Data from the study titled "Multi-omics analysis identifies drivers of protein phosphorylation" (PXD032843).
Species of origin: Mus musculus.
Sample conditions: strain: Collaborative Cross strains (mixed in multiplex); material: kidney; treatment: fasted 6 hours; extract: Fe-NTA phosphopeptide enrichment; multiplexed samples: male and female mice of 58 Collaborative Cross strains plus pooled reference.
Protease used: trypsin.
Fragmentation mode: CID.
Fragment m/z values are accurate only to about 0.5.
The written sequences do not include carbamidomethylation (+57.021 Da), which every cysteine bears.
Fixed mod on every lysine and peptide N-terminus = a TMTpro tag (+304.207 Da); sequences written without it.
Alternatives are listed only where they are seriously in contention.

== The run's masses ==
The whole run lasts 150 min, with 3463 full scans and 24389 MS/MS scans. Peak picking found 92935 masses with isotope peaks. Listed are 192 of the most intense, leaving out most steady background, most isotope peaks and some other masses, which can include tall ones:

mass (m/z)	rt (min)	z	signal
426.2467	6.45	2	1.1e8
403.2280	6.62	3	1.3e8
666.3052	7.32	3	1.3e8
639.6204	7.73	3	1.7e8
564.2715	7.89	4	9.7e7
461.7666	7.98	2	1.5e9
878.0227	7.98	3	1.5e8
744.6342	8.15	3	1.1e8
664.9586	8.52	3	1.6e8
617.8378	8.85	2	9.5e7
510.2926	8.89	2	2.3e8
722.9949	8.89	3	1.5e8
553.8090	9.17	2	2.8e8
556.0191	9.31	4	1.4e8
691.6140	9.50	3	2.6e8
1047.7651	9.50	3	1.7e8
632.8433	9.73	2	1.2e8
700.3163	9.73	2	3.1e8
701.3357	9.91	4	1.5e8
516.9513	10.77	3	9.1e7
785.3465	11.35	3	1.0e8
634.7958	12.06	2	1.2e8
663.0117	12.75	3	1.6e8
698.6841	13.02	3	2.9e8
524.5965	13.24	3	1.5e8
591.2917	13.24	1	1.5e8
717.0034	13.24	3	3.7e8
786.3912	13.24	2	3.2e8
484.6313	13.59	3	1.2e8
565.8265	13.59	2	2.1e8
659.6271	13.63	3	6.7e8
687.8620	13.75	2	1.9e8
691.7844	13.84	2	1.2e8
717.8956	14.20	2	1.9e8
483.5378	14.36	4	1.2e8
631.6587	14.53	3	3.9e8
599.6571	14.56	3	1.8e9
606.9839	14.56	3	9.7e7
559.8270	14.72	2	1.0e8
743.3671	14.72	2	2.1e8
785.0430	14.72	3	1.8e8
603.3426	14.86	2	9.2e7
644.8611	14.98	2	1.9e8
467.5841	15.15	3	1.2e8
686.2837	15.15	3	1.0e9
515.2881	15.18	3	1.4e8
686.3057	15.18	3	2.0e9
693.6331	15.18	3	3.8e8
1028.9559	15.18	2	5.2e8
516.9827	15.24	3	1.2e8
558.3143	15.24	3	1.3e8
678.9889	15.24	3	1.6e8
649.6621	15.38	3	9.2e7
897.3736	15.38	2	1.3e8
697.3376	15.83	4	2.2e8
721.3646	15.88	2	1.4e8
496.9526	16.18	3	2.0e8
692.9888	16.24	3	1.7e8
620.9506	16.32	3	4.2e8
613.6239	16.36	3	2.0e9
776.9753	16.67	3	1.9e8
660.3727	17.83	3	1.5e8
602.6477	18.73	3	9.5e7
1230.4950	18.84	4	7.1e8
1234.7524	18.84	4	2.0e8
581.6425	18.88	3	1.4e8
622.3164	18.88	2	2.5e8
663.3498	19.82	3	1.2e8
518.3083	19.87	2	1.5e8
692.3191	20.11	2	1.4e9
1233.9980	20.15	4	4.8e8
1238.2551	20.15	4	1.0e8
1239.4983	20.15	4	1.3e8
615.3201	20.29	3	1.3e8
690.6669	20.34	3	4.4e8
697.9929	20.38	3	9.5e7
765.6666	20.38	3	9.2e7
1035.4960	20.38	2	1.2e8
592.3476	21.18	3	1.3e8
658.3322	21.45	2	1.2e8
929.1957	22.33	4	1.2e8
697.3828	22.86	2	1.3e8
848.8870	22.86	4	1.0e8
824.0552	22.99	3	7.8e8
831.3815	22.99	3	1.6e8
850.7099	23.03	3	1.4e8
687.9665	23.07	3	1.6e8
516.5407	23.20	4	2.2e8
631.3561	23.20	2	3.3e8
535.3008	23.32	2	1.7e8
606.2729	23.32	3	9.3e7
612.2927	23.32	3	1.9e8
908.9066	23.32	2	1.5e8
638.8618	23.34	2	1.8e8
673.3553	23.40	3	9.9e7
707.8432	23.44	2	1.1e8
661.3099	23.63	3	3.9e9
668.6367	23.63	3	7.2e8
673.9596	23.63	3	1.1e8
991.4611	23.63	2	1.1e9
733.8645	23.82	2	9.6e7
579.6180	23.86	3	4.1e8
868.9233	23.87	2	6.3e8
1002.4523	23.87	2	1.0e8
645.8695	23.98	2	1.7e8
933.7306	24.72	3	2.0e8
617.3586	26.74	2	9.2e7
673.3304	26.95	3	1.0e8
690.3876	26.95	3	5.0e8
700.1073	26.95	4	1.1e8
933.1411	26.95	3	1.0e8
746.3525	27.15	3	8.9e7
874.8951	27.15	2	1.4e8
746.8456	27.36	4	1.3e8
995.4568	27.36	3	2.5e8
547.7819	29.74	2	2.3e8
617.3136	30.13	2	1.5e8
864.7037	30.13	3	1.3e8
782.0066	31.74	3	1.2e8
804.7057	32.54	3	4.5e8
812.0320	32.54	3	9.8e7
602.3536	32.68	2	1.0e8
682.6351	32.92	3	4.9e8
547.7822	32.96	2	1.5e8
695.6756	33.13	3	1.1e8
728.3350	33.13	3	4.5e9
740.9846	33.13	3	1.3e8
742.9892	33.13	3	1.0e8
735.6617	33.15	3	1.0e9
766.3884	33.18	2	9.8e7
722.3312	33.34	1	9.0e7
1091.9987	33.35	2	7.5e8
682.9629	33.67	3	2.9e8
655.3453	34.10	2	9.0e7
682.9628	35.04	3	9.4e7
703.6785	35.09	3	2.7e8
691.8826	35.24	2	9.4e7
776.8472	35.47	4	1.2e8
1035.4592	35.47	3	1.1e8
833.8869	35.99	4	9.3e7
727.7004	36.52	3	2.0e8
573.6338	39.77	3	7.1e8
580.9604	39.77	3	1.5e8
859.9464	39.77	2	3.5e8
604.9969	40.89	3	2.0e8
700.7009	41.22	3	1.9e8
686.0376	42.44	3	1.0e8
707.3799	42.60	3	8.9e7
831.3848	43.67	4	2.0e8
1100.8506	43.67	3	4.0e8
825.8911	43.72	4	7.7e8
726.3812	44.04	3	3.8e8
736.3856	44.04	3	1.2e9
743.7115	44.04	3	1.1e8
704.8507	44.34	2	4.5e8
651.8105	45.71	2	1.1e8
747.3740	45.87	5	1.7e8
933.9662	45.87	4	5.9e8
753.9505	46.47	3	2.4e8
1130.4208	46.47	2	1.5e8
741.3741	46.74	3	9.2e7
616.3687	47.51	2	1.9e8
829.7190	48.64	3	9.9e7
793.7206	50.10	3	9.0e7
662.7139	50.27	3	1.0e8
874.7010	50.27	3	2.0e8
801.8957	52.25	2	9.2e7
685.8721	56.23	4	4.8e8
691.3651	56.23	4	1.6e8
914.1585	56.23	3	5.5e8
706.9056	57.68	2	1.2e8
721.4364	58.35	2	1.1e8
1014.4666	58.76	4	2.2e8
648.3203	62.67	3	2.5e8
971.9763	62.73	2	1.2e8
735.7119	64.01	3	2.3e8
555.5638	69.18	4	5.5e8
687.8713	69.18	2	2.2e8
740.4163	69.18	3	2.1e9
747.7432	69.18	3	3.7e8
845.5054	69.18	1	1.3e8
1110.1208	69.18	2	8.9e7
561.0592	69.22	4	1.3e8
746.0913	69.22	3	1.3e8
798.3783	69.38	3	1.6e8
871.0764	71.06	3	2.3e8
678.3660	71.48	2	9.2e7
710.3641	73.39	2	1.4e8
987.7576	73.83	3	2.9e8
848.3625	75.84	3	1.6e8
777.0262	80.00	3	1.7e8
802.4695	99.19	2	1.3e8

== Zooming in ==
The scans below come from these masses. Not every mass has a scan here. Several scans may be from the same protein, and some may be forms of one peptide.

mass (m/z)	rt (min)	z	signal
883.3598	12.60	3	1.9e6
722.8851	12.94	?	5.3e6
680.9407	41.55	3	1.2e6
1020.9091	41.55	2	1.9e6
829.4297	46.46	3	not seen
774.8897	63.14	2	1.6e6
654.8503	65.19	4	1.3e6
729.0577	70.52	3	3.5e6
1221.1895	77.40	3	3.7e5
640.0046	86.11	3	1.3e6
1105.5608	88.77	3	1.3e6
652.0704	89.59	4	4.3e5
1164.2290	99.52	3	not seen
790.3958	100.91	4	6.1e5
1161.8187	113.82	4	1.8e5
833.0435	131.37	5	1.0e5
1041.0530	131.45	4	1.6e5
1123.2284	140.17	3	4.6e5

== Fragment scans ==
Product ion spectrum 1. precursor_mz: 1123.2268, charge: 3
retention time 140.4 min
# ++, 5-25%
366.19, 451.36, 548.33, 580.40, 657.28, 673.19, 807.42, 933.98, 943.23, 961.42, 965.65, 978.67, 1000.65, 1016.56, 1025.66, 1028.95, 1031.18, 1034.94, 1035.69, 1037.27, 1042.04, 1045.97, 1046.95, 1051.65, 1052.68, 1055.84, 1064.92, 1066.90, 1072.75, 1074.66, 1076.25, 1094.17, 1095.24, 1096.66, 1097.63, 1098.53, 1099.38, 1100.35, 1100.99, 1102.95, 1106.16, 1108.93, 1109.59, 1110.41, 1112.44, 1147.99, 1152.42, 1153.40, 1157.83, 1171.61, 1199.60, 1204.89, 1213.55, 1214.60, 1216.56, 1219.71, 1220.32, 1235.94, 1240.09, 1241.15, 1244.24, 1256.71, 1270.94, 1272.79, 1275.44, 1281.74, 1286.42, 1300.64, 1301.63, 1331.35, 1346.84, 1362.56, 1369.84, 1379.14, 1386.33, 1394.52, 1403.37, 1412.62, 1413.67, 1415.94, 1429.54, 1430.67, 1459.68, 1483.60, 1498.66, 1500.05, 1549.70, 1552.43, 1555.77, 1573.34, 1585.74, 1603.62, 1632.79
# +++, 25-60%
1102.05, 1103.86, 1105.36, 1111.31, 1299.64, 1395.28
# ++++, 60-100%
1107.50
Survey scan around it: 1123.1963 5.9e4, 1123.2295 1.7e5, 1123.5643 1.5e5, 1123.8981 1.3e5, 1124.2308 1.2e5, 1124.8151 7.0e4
Peak identities: 451.36 -> y1+, 548.33 -> b3-H3PO4+, 580.40 -> y2+, 807.42 -> y4+, 933.98 -> b15-H2O++, 961.42 -> b6+, 978.67 -> b16++, 1025.66 -> y16-H2O++, 1034.94 -> b17++ or y16++, 1099.38 -> y17++, 1171.61 -> b8+, 1216.56 -> b20++, 1299.64 -> y8+, 1429.54 -> b10+, 1459.68 -> b24++, 1498.66 -> b11-H2O+, 1585.74 -> b12-H2O+, 1603.62 -> b12+
Leading candidate: SS[Phospho]SLSDPLEESSPIAAIFDTENLEK 0.30 / SSS[Phospho]LSDPLEESSPIAAIFDTENLEK 0.30 / SSSLS[Phospho]DPLEESSPIAAIFDTENLEK 0.25 / S[Phospho]SSLSDPLEESSPIAAIFDTENLEK 0.10
Protein: Desmoplakin (Dsp, E9Q557)

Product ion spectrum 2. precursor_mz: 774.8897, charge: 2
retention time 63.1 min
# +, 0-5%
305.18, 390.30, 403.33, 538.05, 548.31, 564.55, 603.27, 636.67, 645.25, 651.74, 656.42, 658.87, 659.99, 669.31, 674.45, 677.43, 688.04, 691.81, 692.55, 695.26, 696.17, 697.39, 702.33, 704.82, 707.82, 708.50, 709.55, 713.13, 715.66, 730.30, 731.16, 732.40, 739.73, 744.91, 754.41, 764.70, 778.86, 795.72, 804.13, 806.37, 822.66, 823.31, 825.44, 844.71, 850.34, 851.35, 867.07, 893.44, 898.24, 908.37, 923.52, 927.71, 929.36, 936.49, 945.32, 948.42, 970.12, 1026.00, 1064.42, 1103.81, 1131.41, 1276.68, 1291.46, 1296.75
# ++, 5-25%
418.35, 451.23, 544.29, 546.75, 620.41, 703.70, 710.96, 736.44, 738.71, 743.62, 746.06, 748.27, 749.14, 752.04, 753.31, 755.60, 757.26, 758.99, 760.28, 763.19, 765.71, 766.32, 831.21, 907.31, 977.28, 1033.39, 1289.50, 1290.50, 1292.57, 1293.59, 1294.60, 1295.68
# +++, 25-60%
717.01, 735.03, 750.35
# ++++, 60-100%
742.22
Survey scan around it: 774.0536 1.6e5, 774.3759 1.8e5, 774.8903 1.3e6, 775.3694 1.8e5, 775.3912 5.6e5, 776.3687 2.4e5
Peak identities: 390.30 -> a1+, 418.35 -> b1+, 544.29 -> b3-H3PO4+, 620.41 -> y5+, 702.33 -> b5-H3PO4+, 765.71 -> precursor-H2O++, 806.37 -> y7+, 907.31 -> y8+, 908.37 -> y8+ M+1, 929.36 -> b6+, 1033.39 -> y10-H3PO4+, 1276.68 -> b10-H3PO4+
Leading candidate: LGS[Phospho]TGENFLAR 0.90
Protein: Alpha-methylacyl-CoA racemase (Amacr, O09174)

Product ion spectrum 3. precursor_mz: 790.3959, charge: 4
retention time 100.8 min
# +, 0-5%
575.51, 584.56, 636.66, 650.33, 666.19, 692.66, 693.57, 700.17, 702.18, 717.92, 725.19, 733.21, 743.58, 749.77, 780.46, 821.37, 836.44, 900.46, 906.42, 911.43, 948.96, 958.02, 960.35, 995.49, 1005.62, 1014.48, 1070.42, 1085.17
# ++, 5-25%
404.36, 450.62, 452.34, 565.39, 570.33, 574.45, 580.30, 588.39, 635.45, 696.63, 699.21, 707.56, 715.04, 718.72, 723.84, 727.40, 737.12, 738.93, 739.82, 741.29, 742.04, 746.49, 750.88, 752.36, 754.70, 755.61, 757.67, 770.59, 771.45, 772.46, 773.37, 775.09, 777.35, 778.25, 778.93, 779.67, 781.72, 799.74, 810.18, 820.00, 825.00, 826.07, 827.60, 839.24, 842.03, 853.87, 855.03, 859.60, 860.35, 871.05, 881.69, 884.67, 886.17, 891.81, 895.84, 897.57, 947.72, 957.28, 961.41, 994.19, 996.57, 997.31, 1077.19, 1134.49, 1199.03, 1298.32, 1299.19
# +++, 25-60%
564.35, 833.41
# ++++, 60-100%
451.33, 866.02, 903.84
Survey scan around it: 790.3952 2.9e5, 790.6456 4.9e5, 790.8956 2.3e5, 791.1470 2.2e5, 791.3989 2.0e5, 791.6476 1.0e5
Peak identities: 404.36 -> b1+, 451.33 -> y1+, 452.34 -> y1+ M+1, 564.35 -> y2+, 565.39 -> y2+ M+1, 570.33 -> b3-H2O+, 588.39 -> b3+, 635.45 -> y3+, 746.49 -> y4-NH3+, 820.00 -> b12++, 825.00 -> y11++, 884.67 -> b13++, 996.57 -> y14++, 1005.62 -> y6+, 1134.49 -> b17++, 1199.03 -> b18++, 1298.32 -> b20++
Leading candidate: VPSPVSS[Phospho]EDDLQEEEQLEQAIK 0.45 / VPSPVS[Phospho]SEDDLQEEEQLEQAIK 0.35 / VPS[Phospho]PVSSEDDLQEEEQLEQAIK 0.20
Protein: Secretogranin-2 (Scg2, Q03517)

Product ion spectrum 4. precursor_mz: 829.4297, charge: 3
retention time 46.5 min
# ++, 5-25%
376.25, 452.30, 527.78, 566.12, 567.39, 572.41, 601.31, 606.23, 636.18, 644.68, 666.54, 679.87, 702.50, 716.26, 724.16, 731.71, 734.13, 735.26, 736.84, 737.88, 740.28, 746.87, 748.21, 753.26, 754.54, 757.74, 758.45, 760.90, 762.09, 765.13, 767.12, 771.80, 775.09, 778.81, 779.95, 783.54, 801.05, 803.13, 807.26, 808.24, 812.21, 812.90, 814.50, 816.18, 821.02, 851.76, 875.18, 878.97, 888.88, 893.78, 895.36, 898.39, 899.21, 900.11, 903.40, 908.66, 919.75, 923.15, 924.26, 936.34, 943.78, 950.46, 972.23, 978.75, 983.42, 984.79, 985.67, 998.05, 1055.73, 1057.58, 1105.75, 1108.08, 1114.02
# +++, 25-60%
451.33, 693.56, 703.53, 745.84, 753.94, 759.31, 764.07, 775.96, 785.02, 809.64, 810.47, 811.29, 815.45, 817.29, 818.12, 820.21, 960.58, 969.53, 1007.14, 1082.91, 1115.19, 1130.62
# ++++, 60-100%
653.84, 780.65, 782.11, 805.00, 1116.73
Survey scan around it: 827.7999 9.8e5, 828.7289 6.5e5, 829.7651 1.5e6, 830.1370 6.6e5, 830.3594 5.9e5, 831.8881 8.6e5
Peak identities: 376.25 -> b1+, 451.33 -> y1+, 452.30 -> y1+ M+1, 572.41 -> b3+, 740.28 -> y4+, 811.29 -> y5+, 812.21 -> y5+ M+1, 815.45 -> b6+, 898.39 -> y6+, 899.21 -> y6+ M+1, 969.53 -> b18-H3PO4++, 1007.14 -> y18-H3PO4++ or y17++
Leading candidate: APVGSVVSVPS[Phospho]HSSASSDK 0.70 / APVGSVVS[Phospho]VPSHSSASSDK 0.15 / APVGS[Phospho]VVSVPSHSSASSDK 0.05 / APVGSVVSVPSHS[Phospho]SASSDK 0.05
Protein: Arf-GAP domain and FG repeat-containing protein 1 (Agfg1, Q8K2K6)

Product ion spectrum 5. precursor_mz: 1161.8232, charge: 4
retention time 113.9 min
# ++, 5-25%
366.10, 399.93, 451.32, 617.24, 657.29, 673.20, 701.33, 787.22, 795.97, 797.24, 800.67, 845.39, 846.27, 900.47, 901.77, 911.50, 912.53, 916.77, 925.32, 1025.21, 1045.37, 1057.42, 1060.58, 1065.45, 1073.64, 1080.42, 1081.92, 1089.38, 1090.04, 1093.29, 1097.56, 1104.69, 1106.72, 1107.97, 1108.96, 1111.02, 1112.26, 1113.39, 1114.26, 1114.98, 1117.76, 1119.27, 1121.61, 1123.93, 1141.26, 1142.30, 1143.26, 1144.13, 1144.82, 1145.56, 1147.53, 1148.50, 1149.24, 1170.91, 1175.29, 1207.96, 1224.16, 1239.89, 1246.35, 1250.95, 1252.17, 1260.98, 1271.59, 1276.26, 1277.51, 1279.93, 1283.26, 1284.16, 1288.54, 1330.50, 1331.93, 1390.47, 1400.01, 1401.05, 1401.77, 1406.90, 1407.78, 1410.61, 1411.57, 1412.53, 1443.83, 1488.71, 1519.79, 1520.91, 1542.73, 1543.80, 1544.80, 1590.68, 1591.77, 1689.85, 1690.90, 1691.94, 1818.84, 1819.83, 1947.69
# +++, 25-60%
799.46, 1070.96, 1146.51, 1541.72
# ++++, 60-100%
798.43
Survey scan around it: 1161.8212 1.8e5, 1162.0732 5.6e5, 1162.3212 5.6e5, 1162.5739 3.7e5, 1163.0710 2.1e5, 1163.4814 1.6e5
Peak identities: 451.32 -> y1+, 701.33 -> y3+, 798.43 -> y4+, 799.46 -> y4+ M+1, 900.47 -> b6+, 911.50 -> y5+, 912.53 -> y5+ M+1, 1025.21 -> b16++, 1060.58 -> b7+, 1250.95 -> b20++, 1519.79 -> b11+, 1520.91 -> b11+ M+1, 1541.72 -> y12+, 1542.73 -> y12+ M+1, 1590.68 -> b12+, 1591.77 -> b12+ M+1, 1689.85 -> b13+, 1690.90 -> b13+ M+1, 1818.84 -> b14+
Leading candidate: GPLSQLCDTNEAVEETQEPPES[Phospho]PPLSASNASLLPSYK 0.70 / GPLSQLCDTNEAVEETQEPPESPPLSASNAS[Phospho]LLPSYK 0.10 / GPLSQLCDTNEAVEETQEPPESPPLS[Phospho]ASNASLLPSYK 0.10 / GPLSQLCDTNEAVEETQEPPESPPLSAS[Phospho]NASLLPSYK 0.05
Protein: Protein Shroom4 (Shroom4, Q1W617)

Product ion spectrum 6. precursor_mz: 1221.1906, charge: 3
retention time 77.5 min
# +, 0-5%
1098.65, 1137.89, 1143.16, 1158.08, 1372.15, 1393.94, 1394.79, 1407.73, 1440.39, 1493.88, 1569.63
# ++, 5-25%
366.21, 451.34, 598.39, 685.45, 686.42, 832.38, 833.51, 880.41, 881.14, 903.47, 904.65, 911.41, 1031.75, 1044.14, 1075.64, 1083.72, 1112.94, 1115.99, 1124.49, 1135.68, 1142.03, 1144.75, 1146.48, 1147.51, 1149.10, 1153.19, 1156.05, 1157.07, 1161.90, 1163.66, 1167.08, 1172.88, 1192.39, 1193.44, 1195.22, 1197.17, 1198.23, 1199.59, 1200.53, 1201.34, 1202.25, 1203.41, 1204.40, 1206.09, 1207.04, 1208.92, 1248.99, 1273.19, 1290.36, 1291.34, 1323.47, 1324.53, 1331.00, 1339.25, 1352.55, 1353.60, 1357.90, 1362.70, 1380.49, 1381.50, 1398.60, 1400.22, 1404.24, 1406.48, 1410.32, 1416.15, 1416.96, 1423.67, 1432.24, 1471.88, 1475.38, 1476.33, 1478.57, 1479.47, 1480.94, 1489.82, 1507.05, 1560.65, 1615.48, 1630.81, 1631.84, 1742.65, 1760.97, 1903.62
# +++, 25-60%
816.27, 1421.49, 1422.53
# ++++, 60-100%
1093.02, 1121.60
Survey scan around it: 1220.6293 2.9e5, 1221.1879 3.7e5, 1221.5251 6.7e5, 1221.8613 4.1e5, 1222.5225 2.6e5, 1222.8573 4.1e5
Peak identities: 451.34 -> y1+, 598.39 -> y2+, 685.45 -> y3+, 686.42 -> y3+ M+1, 816.27 -> y12++, 832.38 -> y4+, 833.51 -> y4+ M+1, 880.41 -> y13++, 903.47 -> y5+, 904.65 -> y5+ M+1, 1031.75 -> y7+, 1044.14 -> y16++, 1146.48 -> y8+, 1147.51 -> y8+ M+1, 1192.39 -> b8-H3PO4+, 1290.36 -> b8+, 1291.34 -> b8+ M+1, 1323.47 -> b9-H3PO4+, 1324.53 -> b9-H3PO4+ M+1, 1331.00 -> b22-H3PO4++, 1380.49 -> b10-H3PO4+ or b22++, 1406.48 -> b23-H2O++, 1421.49 -> b9+, 1422.53 -> b9+ M+1, 1478.57 -> b10+, 1479.47 -> b10+ M+1, 1630.81 -> y12+
Leading candidate: QDEDS[Phospho]DSEMGPPTEEPEEEDGAAFSFK 0.70 / QDEDSDS[Phospho]EMGPPTEEPEEEDGAAFSFK 0.20 / QDEDSDSEMGPPT[Phospho]EEPEEEDGAAFSFK 0.10
Protein: Matrix-remodeling-associated protein 7 (Mxra7, Q9CZH7)

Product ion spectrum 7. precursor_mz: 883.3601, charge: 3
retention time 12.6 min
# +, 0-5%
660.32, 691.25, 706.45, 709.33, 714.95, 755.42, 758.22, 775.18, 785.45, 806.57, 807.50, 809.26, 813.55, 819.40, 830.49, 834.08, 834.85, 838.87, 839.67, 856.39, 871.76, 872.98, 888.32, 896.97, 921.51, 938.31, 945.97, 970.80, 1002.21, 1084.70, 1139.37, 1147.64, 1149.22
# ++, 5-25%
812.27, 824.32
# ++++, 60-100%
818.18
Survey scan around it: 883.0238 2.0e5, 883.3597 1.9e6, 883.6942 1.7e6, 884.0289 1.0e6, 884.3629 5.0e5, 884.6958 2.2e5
Peak identities: none made
Leading candidate: unassigned

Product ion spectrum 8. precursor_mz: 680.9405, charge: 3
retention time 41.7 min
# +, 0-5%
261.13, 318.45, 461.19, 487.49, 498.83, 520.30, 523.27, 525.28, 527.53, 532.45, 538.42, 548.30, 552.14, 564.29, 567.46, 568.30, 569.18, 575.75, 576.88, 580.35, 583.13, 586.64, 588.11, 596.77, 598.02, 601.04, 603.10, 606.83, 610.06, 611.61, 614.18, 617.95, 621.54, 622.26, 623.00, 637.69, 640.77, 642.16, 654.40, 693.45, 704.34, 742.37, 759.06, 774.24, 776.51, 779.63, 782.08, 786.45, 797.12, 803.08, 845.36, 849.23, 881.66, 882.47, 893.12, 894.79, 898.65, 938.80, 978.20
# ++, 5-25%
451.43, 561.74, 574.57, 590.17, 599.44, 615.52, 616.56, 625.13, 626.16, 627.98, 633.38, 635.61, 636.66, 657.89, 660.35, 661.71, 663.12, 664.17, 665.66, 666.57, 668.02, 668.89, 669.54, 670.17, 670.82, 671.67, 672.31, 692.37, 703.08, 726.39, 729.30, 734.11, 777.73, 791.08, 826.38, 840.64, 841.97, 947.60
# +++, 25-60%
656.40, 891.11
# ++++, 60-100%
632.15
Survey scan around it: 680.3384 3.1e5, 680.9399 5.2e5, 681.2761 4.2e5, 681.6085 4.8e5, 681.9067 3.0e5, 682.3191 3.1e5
Peak identities: 261.13 -> y2+, 461.19 -> y4+, 520.30 -> b2+, 590.17 -> y5+, 726.39 -> b9++, 791.08 -> b10++, 826.38 -> b11++, 841.97 -> b12-H3PO4++, 891.11 -> b12++, 947.60 -> b13++
Leading candidate: SQCSDT[Phospho]EQMEAELE 0.70 / SQCS[Phospho]DTEQMEAELE 0.20
Protein: Monoacylglycerol lipase ABHD2 (Abhd2, Q9QXM0)

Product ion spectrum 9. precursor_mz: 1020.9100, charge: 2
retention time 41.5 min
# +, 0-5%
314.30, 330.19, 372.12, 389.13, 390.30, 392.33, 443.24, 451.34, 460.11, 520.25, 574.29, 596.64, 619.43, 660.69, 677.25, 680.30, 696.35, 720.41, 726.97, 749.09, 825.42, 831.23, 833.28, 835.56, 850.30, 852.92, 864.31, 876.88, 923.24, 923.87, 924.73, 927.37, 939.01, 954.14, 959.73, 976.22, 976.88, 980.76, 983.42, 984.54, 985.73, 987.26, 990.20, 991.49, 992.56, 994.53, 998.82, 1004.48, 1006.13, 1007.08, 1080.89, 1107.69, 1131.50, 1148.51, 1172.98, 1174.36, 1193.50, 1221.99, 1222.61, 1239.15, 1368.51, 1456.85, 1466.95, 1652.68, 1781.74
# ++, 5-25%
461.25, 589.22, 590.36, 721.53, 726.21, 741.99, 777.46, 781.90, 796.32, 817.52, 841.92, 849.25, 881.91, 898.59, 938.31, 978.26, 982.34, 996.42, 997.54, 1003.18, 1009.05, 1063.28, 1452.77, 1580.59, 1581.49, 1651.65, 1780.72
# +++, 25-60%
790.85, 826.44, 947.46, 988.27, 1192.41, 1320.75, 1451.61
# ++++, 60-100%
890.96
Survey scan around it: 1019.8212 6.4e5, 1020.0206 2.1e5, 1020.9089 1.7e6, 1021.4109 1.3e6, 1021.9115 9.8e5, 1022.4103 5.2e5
Peak identities: 372.12 -> y3-H2O+, 390.30 -> y3+, 392.33 -> b1+, 443.24 -> y4-H2O+, 461.25 -> y4+, 520.25 -> b2+, 680.30 -> b3+, 721.53 -> y6+, 849.25 -> y7+, 850.30 -> y7+ M+1, 864.31 -> b5-H3PO4+, 1192.41 -> b7+, 1193.50 -> b7+ M+1, 1222.61 -> b8-H3PO4+, 1451.61 -> b9+, 1452.77 -> b9+ M+1, 1580.59 -> b10+, 1581.49 -> b10+ M+1, 1651.65 -> b11+, 1652.68 -> b11+ M+1, 1780.72 -> b12+, 1781.74 -> b12+ M+1
Leading candidate: SQCS[Phospho]DTEQMEAELE 0.75 / SQCSDT[Phospho]EQMEAELE 0.25
Protein: Monoacylglycerol lipase ABHD2 (Abhd2, Q9QXM0)

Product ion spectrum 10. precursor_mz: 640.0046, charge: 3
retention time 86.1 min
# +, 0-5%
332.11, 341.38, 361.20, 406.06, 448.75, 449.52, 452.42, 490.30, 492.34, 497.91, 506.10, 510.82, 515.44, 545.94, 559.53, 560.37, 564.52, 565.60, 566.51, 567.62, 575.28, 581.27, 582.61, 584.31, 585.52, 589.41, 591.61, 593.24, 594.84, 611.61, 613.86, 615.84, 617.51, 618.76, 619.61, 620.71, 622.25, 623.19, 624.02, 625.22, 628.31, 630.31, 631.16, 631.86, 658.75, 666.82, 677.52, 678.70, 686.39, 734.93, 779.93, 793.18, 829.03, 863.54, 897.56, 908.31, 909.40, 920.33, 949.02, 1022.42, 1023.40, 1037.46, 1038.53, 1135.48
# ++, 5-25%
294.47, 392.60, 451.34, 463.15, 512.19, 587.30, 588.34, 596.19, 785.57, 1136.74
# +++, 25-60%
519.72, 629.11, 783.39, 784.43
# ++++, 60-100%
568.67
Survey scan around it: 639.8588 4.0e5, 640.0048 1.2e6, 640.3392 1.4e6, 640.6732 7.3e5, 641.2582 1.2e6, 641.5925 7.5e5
Peak identities: 392.60 -> y7++, 448.75 -> y8++, 519.72 -> b7-H3PO4++, 568.67 -> b7++, 584.31 -> b3-H3PO4+, 587.30 -> y5+, 588.34 -> y5+ M+1, 618.76 -> y11++, 783.39 -> y7+, 829.03 -> b12++, 1022.42 -> b6+, 1135.48 -> b7+
Leading candidate: PLS[Phospho]PENLPVPEVSR 0.99
Protein: Coiled-coil domain-containing protein 86 (Ccdc86, Q9JJ89)

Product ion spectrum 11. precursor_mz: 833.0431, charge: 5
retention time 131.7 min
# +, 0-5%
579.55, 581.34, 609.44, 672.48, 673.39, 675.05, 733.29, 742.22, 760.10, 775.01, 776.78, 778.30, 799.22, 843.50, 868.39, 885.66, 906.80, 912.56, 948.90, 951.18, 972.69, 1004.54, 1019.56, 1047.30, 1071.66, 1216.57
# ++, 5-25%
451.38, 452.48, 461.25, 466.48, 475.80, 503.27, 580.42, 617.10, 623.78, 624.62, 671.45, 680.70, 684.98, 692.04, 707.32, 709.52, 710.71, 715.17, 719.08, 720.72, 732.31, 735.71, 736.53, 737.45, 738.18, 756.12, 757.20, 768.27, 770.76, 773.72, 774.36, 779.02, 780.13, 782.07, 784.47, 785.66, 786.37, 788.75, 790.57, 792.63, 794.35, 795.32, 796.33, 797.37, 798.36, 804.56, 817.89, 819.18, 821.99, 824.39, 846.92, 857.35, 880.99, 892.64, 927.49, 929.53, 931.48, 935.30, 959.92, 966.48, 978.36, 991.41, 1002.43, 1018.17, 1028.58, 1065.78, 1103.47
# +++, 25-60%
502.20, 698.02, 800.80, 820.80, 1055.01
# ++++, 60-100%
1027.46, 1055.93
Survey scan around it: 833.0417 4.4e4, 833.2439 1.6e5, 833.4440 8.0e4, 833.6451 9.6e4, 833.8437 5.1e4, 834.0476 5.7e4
Peak identities: 451.38 -> y1+, 452.48 -> y1+ M+1, 461.25 -> b2+, 502.20 -> b7++, 580.42 -> y2+, 581.34 -> y2+ M+1, 671.45 -> b4+, 672.48 -> b4+ M+1, 709.52 -> y3+, 784.47 -> b5+, 785.66 -> b5+ M+1, 931.48 -> b6+, 978.36 -> y15-H3PO4++ or y14++, 1027.46 -> y15++, 1055.01 -> b14++
Leading candidate: GVPIIFADELDDSKPPPSSS[Phospho]M[Oxidation]PLILQEEK 0.50 / GVPIIFADELDDSKPPPSS[Phospho]SM[Oxidation]PLILQEEK 0.25 / GVPIIFADELDDSKPPPS[Phospho]SSM[Oxidation]PLILQEEK 0.20
Protein: Dystroglycan 1 (Dag1, Q62165)

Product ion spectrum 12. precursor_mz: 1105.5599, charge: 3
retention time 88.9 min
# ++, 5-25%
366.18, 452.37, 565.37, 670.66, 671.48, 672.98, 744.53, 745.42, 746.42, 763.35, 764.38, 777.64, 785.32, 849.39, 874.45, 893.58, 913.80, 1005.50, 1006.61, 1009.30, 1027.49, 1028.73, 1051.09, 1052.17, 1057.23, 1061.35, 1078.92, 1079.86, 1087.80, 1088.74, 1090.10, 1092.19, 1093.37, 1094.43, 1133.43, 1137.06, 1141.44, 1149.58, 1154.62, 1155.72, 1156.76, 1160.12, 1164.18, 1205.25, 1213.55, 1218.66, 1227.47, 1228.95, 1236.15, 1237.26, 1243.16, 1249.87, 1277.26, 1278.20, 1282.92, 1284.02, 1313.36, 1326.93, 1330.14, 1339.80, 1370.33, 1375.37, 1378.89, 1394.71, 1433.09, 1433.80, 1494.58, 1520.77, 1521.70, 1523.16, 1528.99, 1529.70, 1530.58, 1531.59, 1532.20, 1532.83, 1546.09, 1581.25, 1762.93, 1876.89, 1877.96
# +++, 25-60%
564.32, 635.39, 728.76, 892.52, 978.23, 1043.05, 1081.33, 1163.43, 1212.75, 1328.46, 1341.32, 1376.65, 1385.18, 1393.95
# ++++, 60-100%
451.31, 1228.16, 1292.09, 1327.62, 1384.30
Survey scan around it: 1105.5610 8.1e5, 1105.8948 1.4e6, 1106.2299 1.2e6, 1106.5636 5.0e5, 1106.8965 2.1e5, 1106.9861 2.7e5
Peak identities: 451.31 -> y1+, 452.37 -> y1+ M+1, 564.32 -> y2+, 565.37 -> y2+ M+1, 635.39 -> y3+, 728.76 -> b11-H3PO4++, 744.53 -> b4+, 763.35 -> y4+, 777.64 -> b11++, 874.45 -> y5-H2O+, 892.52 -> y5+, 893.58 -> y5+ M+1, 978.23 -> b15-H3PO4++, 1005.50 -> y6+, 1006.61 -> y6+ M+1, 1155.72 -> b17++, 1163.43 -> b18-H3PO4++, 1227.47 -> b19-H3PO4++, 1292.09 -> b20-H3PO4++, 1327.62 -> b21-H3PO4++, 1433.09 -> b22++, 1520.77 -> y10+, 1876.89 -> y13+, 1877.96 -> y13+ M+1
Leading candidate: RVPSPVSS[Phospho]EDDLQEEEQLEQAIK 0.60 / RVPSPVS[Phospho]SEDDLQEEEQLEQAIK 0.25 / RVPS[Phospho]PVSSEDDLQEEEQLEQAIK 0.10
Protein: Secretogranin-2 (Scg2, Q03517)

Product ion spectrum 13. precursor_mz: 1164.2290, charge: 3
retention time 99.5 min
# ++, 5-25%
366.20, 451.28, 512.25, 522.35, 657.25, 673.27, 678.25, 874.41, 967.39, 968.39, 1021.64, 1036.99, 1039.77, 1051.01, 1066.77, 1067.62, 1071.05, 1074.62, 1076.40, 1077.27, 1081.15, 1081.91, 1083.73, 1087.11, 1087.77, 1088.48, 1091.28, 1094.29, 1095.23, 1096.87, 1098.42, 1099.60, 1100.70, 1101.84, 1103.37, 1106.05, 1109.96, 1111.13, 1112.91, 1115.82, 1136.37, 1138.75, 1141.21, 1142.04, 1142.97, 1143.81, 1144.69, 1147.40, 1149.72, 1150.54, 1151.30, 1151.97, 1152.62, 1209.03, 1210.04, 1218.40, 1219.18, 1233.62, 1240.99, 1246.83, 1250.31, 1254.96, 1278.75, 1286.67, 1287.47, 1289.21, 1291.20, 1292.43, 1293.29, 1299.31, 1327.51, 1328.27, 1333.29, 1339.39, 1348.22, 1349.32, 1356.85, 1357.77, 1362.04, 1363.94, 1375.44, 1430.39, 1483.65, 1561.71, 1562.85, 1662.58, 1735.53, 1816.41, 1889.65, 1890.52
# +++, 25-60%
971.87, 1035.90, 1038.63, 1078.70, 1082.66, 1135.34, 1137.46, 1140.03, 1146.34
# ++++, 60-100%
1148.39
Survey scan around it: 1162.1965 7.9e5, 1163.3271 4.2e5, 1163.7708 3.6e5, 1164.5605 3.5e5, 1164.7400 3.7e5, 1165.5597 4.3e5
Peak identities: 451.28 -> y1+, 522.35 -> y2+, 967.39 -> y6+, 1038.63 -> y7+, 1039.77 -> y7+ M+1, 1076.40 -> b17++, 1103.37 -> b7+, 1111.13 -> b18-H2O++, 1363.94 -> b23++, 1561.71 -> b11+, 1562.85 -> b11+ M+1
Leading candidate: LGS[Phospho]LNFSTEDLSSEADTSTIADSQDAK 0.35 / LGSLNFS[Phospho]TEDLSSEADTSTIADSQDAK 0.25 / LGSLNFST[Phospho]EDLSSEADTSTIADSQDAK 0.10 / LGSLNFSTEDLS[Phospho]SEADTSTIADSQDAK 0.10
Protein: Protein phosphatase Slingshot homolog 1 (Ssh1, Q76I79), if the peptide is right

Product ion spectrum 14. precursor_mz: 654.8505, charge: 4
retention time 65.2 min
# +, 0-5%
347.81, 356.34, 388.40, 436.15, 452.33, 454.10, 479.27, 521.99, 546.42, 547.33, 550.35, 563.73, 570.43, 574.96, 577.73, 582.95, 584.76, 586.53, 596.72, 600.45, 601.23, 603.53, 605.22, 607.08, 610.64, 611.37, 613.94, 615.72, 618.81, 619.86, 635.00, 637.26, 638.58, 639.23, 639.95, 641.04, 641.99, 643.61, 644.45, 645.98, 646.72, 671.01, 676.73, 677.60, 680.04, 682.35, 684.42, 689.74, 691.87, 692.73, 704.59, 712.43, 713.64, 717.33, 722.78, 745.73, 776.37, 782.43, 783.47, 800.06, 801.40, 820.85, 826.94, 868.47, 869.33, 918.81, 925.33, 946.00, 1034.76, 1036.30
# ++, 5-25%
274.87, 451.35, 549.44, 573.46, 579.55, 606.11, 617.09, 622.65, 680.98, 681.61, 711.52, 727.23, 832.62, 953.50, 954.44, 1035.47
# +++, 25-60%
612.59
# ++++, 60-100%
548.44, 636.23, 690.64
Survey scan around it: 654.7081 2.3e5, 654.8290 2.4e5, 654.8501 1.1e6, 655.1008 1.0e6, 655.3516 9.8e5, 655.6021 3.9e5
Peak identities: 274.87 -> y2++, 356.34 -> y3++, 451.35 -> y1+, 452.33 -> y1+ M+1, 548.44 -> y2+, 549.44 -> y2+ M+1, 573.46 -> b13-H2O+++, 612.59 -> b14+++, 635.00 -> b8++, 636.23 -> b15+++, 690.64 -> b16+++, 711.52 -> y3+, 712.43 -> y3+ M+1, 727.23 -> b10++, 782.43 -> y4+, 783.47 -> y4+ M+1, 868.47 -> b13++, 953.50 -> b15++
Leading candidate: RY[Phospho]SDHAGPAIPSVVAYPK 0.80 / RYSDHAGPAIPS[Phospho]VVAYPK 0.05
Protein: MAP/microtubule affinity-regulating kinase 3 (Mark3, Q03141)

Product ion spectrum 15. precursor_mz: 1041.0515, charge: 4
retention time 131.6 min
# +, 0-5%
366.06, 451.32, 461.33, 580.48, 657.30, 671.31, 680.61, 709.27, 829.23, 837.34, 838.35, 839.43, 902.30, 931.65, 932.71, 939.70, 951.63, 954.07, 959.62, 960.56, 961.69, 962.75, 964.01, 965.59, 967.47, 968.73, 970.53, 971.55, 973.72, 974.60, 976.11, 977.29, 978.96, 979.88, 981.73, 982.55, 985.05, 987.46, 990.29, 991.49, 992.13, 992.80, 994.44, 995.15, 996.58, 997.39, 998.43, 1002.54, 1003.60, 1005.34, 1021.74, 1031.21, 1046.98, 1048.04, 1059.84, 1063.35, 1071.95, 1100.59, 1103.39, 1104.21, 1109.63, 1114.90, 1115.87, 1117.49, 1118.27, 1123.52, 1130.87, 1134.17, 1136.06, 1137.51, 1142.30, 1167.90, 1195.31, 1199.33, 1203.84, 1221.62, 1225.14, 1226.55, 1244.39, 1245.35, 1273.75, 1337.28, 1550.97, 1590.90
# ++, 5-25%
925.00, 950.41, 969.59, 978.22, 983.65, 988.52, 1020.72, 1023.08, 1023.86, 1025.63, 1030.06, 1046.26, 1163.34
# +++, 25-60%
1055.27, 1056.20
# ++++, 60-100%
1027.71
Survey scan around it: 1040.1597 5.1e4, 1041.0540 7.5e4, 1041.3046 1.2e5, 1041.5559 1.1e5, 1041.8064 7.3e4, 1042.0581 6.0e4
Peak identities: 451.32 -> y1+, 580.48 -> y2+, 709.27 -> y3+, 837.34 -> y4+, 931.65 -> b6+, 932.71 -> b6+ M+1, 950.41 -> y5+, 1002.54 -> b7+, 1055.27 -> b14++, 1244.39 -> b18++
Leading candidate: GVPIIFADELDDSKPPPSSS[Phospho]M[Oxidation]PLILQEEK 0.40 / GVPIIFADELDDSKPPPSS[Phospho]SM[Oxidation]PLILQEEK 0.30 / GVPIIFADELDDSKPPPS[Phospho]SSM[Oxidation]PLILQEEK 0.20 / GVPIIFADELDDS[Phospho]KPPPSSSM[Oxidation]PLILQEEK 0.05
Protein: Dystroglycan 1 (Dag1, Q62165)

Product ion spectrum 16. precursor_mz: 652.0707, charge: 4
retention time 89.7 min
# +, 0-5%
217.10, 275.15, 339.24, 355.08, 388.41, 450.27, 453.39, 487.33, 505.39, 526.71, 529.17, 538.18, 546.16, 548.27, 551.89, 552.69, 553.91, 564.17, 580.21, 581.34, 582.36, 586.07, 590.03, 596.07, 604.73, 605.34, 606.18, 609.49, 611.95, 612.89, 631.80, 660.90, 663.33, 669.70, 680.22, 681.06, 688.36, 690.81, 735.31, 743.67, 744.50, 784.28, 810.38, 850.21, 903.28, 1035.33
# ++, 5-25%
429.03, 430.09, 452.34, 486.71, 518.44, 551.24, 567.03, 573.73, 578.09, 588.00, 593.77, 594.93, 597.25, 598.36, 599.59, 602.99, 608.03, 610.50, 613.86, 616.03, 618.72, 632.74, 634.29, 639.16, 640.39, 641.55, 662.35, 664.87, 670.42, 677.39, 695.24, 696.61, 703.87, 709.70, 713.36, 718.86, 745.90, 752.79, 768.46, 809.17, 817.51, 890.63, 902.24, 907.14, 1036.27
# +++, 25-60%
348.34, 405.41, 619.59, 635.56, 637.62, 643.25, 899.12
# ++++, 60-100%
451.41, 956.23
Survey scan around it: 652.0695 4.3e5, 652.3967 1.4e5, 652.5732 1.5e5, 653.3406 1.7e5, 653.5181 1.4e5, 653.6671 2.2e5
Peak identities: 348.34 -> y3++, 405.41 -> y4++ or b4++, 451.41 -> y1+, 452.34 -> y1+ M+1, 598.36 -> y2+, 599.59 -> y11+++, 616.03 -> b7++ or y12-H3PO4+++, 634.29 -> a3+, 662.35 -> b3+, 663.33 -> b3+ M+1, 695.24 -> y3+, 718.86 -> y14+++, 752.79 -> y9++, 809.17 -> b4+ or y4+, 899.12 -> y11++ or b11++, 956.23 -> b12++
Leading candidate: FPLM[Oxidation]YEENS[Phospho]RENPFK 0.99
Protein: Secretogranin-2 (Scg2, Q03517)

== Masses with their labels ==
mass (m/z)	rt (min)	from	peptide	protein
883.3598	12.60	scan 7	not assigned	-
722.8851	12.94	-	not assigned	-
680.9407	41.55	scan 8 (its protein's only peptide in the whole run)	SQCSDT[Phospho]EQMEAELE (site uncertain)	Abhd2 (rests on one peptide)
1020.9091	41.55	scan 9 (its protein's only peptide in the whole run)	SQCS[Phospho]DTEQMEAELE (site uncertain)	Abhd2 (rests on one peptide)
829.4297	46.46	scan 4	APVGSVVSVPS[Phospho]HSSASSDK (site uncertain)	Agfg1
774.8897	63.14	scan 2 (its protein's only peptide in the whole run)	LGS[Phospho]TGENFLAR	Amacr (rests on one peptide)
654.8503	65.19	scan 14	RY[Phospho]SDHAGPAIPSVVAYPK (site uncertain)	Mark3
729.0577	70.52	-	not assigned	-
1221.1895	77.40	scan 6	QDEDS[Phospho]DSEMGPPTEEPEEEDGAAFSFK (site uncertain)	Mxra7
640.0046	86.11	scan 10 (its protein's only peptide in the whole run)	PLS[Phospho]PENLPVPEVSR	Ccdc86 (rests on one peptide)
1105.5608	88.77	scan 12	RVPSPVSS[Phospho]EDDLQEEEQLEQAIK (site uncertain)	Scg2
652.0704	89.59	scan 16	FPLM[Oxidation]YEENS[Phospho]RENPFK	Scg2
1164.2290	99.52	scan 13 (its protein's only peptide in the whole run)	LGS[Phospho]LNFSTEDLSSEADTSTIADSQDAK (only a guess)	Ssh1, if the peptide is right (rests on one peptide)
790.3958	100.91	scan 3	VPSPVSS[Phospho]EDDLQEEEQLEQAIK (site uncertain)	Scg2
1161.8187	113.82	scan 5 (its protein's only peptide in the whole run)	GPLSQLCDTNEAVEETQEPPES[Phospho]PPLSASNASLLPSYK (site uncertain)	Shroom4 (rests on one peptide)
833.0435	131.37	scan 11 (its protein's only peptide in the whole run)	GVPIIFADELDDSKPPPSSS[Phospho]M[Oxidation]PLILQEEK (site uncertain)	Dag1 (rests on one peptide)
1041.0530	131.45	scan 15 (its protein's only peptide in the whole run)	GVPIIFADELDDSKPPPSSS[Phospho]M[Oxidation]PLILQEEK (site uncertain)	Dag1 (rests on one peptide)
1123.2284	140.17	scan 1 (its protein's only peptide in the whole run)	SS[Phospho]SLSDPLEESSPIAAIFDTENLEK (site uncertain)	Dsp (rests on one peptide)

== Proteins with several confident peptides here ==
- Scans 3, 12 and 16: 3 peptides of Secretogranin-2 (Scg2, Q03517). These scans cover residues 168-182 and 526-548 of its 617 residues.